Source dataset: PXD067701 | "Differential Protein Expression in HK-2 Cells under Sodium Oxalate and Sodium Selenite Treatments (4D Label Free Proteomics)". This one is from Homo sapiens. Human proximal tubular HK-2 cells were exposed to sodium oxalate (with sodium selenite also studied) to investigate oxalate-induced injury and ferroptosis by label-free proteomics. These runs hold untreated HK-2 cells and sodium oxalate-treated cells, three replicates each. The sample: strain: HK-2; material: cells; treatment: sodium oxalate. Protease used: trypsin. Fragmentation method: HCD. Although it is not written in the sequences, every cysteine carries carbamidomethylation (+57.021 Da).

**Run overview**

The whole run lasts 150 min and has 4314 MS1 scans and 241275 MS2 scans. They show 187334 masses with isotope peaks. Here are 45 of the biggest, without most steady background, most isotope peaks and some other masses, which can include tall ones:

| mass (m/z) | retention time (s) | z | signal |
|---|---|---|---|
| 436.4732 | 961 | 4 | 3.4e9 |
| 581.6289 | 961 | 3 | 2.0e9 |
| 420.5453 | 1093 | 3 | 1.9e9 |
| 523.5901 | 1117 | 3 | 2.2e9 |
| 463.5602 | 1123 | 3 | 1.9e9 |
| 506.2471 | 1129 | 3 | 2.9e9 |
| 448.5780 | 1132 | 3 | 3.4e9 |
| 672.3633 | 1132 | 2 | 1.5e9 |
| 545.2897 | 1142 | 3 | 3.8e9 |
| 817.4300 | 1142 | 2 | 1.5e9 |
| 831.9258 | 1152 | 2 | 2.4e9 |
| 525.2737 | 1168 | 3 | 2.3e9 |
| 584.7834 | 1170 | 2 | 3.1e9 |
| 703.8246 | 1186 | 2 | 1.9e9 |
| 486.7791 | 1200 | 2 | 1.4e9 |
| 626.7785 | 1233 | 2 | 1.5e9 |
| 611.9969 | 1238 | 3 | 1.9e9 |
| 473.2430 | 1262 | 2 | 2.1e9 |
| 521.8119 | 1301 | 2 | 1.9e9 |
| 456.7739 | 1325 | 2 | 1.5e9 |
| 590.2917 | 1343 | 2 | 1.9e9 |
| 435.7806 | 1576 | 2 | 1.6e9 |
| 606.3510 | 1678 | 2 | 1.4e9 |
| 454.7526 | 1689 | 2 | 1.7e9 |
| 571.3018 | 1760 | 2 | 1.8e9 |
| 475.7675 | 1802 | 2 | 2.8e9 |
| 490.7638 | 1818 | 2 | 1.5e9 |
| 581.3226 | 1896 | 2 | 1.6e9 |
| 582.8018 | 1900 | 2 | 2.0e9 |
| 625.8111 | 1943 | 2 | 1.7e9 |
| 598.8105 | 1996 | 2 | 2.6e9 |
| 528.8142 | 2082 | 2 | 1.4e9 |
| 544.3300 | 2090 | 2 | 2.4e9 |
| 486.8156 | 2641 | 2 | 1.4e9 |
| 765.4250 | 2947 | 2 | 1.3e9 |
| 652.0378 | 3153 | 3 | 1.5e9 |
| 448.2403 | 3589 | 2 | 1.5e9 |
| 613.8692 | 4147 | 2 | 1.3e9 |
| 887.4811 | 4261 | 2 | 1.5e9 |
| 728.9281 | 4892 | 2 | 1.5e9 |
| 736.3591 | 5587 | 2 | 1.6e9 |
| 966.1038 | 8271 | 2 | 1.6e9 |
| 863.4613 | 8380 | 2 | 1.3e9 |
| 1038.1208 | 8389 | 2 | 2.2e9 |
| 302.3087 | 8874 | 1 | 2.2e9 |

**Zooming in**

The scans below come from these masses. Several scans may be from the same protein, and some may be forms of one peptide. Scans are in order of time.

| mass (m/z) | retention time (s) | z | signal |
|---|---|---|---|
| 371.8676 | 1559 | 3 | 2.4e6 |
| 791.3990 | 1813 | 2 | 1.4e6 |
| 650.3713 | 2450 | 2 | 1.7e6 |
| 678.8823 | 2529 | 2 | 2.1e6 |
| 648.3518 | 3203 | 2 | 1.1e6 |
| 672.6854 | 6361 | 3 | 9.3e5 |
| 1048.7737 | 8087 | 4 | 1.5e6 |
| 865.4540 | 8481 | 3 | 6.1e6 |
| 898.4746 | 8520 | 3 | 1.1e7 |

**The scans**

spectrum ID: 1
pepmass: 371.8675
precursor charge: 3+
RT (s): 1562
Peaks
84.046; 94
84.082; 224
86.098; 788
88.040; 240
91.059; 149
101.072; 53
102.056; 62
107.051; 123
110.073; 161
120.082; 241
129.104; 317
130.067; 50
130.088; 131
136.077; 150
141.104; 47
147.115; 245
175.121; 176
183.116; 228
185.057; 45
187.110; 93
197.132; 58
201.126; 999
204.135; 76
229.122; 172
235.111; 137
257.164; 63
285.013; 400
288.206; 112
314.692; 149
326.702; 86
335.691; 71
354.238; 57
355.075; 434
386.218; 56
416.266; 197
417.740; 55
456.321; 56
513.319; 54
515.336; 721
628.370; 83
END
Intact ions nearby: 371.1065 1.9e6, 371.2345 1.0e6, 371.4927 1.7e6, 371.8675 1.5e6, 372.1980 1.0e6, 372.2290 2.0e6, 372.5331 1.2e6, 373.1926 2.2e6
Likeliest peptide: DNLTCHLLK [40%]
From: Midasin (MDN1, Q9NU22), if the peptide is right
Annotation:
86.098	Imm-L/I
129.104	y1-H2O
147.115	y1
88.040	a1
84.082	Imm-K-NH3
110.073	Imm-H
130.088	y1-NH3
335.691	y5++
386.218	y6++

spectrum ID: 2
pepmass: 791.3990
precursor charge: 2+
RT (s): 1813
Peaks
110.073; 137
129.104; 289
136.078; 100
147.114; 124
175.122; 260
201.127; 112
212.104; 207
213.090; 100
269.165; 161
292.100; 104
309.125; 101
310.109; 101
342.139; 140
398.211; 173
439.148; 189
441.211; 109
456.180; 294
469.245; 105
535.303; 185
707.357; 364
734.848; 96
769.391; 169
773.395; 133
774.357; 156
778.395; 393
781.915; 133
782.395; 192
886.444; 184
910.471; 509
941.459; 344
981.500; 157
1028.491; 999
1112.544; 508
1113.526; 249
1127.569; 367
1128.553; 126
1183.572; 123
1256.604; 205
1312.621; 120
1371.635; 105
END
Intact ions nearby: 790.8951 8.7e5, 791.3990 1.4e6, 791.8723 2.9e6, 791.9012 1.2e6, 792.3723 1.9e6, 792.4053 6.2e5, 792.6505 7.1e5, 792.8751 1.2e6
Likeliest peptide: GVQGQMAPPLPDSER [75%]
From: Solute carrier family 38 member 10 (SLC38A10, Q9HBR0), if the peptide is right
Annotation:
910.471	y8
1112.544	y10
129.104	a2
175.122	y1
782.395	prec-H2O++
398.211	y7-H2O++
981.500	y9

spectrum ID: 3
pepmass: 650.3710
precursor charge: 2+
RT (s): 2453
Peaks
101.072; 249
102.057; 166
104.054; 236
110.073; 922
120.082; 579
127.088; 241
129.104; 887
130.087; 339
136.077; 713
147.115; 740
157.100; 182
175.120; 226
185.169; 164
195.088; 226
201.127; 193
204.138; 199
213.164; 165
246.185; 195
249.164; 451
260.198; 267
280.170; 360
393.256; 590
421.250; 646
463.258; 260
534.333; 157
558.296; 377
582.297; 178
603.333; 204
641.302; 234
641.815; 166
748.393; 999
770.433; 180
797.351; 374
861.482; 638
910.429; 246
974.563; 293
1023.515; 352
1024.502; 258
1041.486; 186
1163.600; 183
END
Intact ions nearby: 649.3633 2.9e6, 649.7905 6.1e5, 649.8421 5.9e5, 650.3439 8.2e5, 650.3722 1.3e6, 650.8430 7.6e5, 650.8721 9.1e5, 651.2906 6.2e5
Likeliest peptide: EPVLLVGETGTGK [98%]
From: Midasin (MDN1, Q9NU22)
Annotation:
748.393	y8
129.104	y1-H2O
147.115	y1
421.250	b4-H2O
861.482	y9
130.087	y1-NH3
974.563	y10
463.258	y5
204.138	y2
102.057	a1
534.333	b5-H2O

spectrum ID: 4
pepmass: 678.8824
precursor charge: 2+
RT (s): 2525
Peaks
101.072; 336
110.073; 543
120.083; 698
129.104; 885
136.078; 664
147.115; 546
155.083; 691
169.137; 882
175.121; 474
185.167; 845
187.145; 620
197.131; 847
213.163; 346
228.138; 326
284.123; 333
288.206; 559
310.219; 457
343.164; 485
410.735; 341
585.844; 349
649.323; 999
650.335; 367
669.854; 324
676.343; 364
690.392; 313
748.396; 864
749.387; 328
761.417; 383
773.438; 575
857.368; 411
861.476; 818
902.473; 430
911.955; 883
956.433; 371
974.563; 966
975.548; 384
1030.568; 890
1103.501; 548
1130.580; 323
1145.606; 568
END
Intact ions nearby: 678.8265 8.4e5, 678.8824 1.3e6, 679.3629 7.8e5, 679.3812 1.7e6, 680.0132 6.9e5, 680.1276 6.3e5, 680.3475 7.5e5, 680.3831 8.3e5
Against scan 3, the neutral mass is about 57.02 Da heavier. Recurring here: scan 3's y1, y8, y9 and y10.
Likeliest peptide: GEPVLLVGETGTGK [99%]
From: Midasin (MDN1, Q9NU22)
Annotation:
649.323	y7
974.563	y10
129.104	y1-H2O
748.396	y8
861.476	y9
147.115	y1
310.219	int. PVL
585.844	y12++
284.123	b3

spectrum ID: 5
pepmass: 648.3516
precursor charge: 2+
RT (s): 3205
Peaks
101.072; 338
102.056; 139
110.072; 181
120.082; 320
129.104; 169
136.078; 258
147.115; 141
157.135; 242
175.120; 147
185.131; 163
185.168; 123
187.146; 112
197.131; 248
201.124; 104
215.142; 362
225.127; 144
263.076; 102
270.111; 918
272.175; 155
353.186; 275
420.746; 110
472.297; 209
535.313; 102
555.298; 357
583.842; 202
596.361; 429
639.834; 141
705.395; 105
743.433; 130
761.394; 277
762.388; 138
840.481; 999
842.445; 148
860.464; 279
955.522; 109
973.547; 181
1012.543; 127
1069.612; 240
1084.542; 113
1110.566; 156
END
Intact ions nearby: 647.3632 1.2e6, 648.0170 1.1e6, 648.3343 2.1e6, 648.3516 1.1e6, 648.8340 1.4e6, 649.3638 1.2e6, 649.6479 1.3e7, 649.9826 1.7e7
Likeliest peptide: QGHLVSSDLSPR [75%]
From: Midasin (MDN1, Q9NU22), if the peptide is right
Annotation:
101.072	a1
860.464	y8
761.394	y7
472.297	y4
110.072	Imm-H
973.547	y9
272.175	y2
842.445	y8-H2O
175.120	y1
639.834	prec-NH3++
955.522	y9-H2O
535.313	b5

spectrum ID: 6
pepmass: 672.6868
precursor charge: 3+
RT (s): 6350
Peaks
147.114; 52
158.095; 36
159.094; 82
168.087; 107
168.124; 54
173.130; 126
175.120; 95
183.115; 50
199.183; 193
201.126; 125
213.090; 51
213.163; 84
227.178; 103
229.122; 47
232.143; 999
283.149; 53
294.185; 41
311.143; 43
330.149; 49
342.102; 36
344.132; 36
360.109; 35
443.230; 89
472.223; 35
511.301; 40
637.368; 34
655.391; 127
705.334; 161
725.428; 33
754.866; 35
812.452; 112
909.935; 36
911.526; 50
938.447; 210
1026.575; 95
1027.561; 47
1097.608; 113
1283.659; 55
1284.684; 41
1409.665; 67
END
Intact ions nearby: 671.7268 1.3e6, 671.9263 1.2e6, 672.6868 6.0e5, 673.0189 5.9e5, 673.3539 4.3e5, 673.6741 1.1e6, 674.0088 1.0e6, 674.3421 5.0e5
Likeliest peptide: LLEDDFWADVSTLHVQK [99%]
From: Midasin (MDN1, Q9NU22)
Annotation:
199.183	a2
1097.608	y10
812.452	y7
227.178	b2
1026.575	y9
159.094	Imm-W
1283.659	y11
147.114	y1
911.526	y8
511.301	y4
472.223	int. WADV
725.428	y6

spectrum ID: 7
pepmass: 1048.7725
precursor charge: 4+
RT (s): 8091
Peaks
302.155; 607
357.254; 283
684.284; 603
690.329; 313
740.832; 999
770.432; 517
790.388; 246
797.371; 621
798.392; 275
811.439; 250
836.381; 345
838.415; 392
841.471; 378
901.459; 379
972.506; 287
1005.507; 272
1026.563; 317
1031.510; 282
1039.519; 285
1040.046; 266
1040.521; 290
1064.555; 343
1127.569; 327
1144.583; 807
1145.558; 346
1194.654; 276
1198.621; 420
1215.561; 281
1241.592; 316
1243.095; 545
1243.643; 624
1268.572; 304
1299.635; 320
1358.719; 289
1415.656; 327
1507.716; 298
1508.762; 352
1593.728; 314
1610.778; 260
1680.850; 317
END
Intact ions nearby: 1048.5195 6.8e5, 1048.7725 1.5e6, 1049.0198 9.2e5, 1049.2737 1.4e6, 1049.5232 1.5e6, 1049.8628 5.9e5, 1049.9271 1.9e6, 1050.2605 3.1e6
Likeliest peptide: RQEYMQNCEQLLLGSSQAFQHVGQTLGDMAGQEVLPK at M+1 [85%]
From: Midasin (MDN1, Q9NU22)
Annotation:
740.832	b11++
1144.583	y11
797.371	b12++
684.284	b10++
1243.095	y24++
770.432	y7
841.471	y8
836.381	b6
1127.569	y21++
1299.635	y25++
1593.728	b12
1358.719	y13
972.506	y9
357.254	y3

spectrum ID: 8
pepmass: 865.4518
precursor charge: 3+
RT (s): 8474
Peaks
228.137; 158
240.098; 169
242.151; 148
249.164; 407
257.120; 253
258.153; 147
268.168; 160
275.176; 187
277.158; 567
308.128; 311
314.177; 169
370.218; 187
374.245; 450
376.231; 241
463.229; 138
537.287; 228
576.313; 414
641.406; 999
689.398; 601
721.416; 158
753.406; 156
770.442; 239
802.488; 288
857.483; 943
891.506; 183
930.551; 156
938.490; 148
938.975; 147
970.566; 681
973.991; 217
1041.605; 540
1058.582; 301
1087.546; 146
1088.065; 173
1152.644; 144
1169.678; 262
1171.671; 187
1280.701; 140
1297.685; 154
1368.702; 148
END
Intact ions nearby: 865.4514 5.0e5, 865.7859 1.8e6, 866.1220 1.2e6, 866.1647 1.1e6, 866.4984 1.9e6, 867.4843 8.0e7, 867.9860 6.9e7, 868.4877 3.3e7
Likeliest peptide: SGYLNLAADLAHNFTDGLAIGASFR [85%]
From: Zinc transporter SLC39A7 (SLC39A7, Q92504)
Annotation:
308.128	b3
537.287	y5
973.991	y19++
891.506	y9
721.416	y7
1368.702	y13
938.490	y18++
1087.546	y21++
463.229	y4-NH3

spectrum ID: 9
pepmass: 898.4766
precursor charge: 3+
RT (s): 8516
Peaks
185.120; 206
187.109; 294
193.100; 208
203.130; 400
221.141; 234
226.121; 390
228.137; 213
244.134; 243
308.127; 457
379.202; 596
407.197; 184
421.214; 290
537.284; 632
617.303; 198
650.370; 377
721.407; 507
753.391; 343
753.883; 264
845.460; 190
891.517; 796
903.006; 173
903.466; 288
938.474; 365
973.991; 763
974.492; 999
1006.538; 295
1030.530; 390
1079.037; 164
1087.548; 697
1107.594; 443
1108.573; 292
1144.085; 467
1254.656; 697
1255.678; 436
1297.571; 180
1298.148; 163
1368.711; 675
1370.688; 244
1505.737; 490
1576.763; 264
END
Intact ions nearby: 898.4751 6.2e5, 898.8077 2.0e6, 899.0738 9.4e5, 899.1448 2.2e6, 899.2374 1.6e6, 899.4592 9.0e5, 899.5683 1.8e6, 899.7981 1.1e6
Against scan 8, this peptide measures about 99.07 Da heavier. Shared peaks include that scan's y5, y7, y9, y13, y18++, y19++ and y21++. Moved by the same mass: that scan's b3 to 407.197 (b4 here).
Likeliest peptide: VSGYLNLAADLAHNFTDGLAIGASFR [99%]
From: Zinc transporter SLC39A7 (SLC39A7, Q92504)
Annotation:
974.492	y19++ 13C
891.517	y9
973.991	y19++
1087.548	y21++
1254.656	y12
1368.711	y13
537.284	y5
379.202	a4
721.407	y7
1505.737	y14
1144.085	y22++
308.127	int. SGY
1107.594	y11
1030.530	y20++
226.121	b3-H2O
650.370	y6
938.474	y18++
753.391	y14++
1006.538	y10
187.109	b2
421.214	int. SGYL
1576.763	y15
244.134	b3
228.137	int. LN
617.303	b6-NH3
845.460	y16++
407.197	b4
1079.037	b21++

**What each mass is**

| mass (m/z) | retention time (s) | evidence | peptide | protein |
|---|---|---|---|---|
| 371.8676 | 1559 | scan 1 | DNLTCHLLK (only a guess) | MDN1, if the peptide is right |
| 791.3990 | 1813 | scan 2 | GVQGQMAPPLPDSER (uncertain) | SLC38A10, if the peptide is right |
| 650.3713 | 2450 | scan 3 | EPVLLVGETGTGK | MDN1 |
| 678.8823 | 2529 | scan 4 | GEPVLLVGETGTGK | MDN1 |
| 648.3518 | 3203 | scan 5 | QGHLVSSDLSPR (uncertain) | MDN1, if the peptide is right |
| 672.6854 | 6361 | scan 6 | LLEDDFWADVSTLHVQK | MDN1 |
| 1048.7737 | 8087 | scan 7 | RQEYMQNCEQLLLGSSQAFQHVGQTLGDMAGQEVLPK at M+1 | MDN1 |
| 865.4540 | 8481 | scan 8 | SGYLNLAADLAHNFTDGLAIGASFR | SLC39A7 |
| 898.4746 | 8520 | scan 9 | VSGYLNLAADLAHNFTDGLAIGASFR | SLC39A7 |

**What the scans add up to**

- Scans 3, 4, 6 and 7: 4 peptides of Midasin (MDN1, Q9NU22). These scans cover residues 670-683, 3155-3191 and 4557-4573 of its 5596 residues. Scans 1 and 5 may belong here too.
- Scans 8 and 9: 2 peptides of Zinc transporter SLC39A7 (SLC39A7, Q92504). These scans cover residues 317-342 of its 469 residues.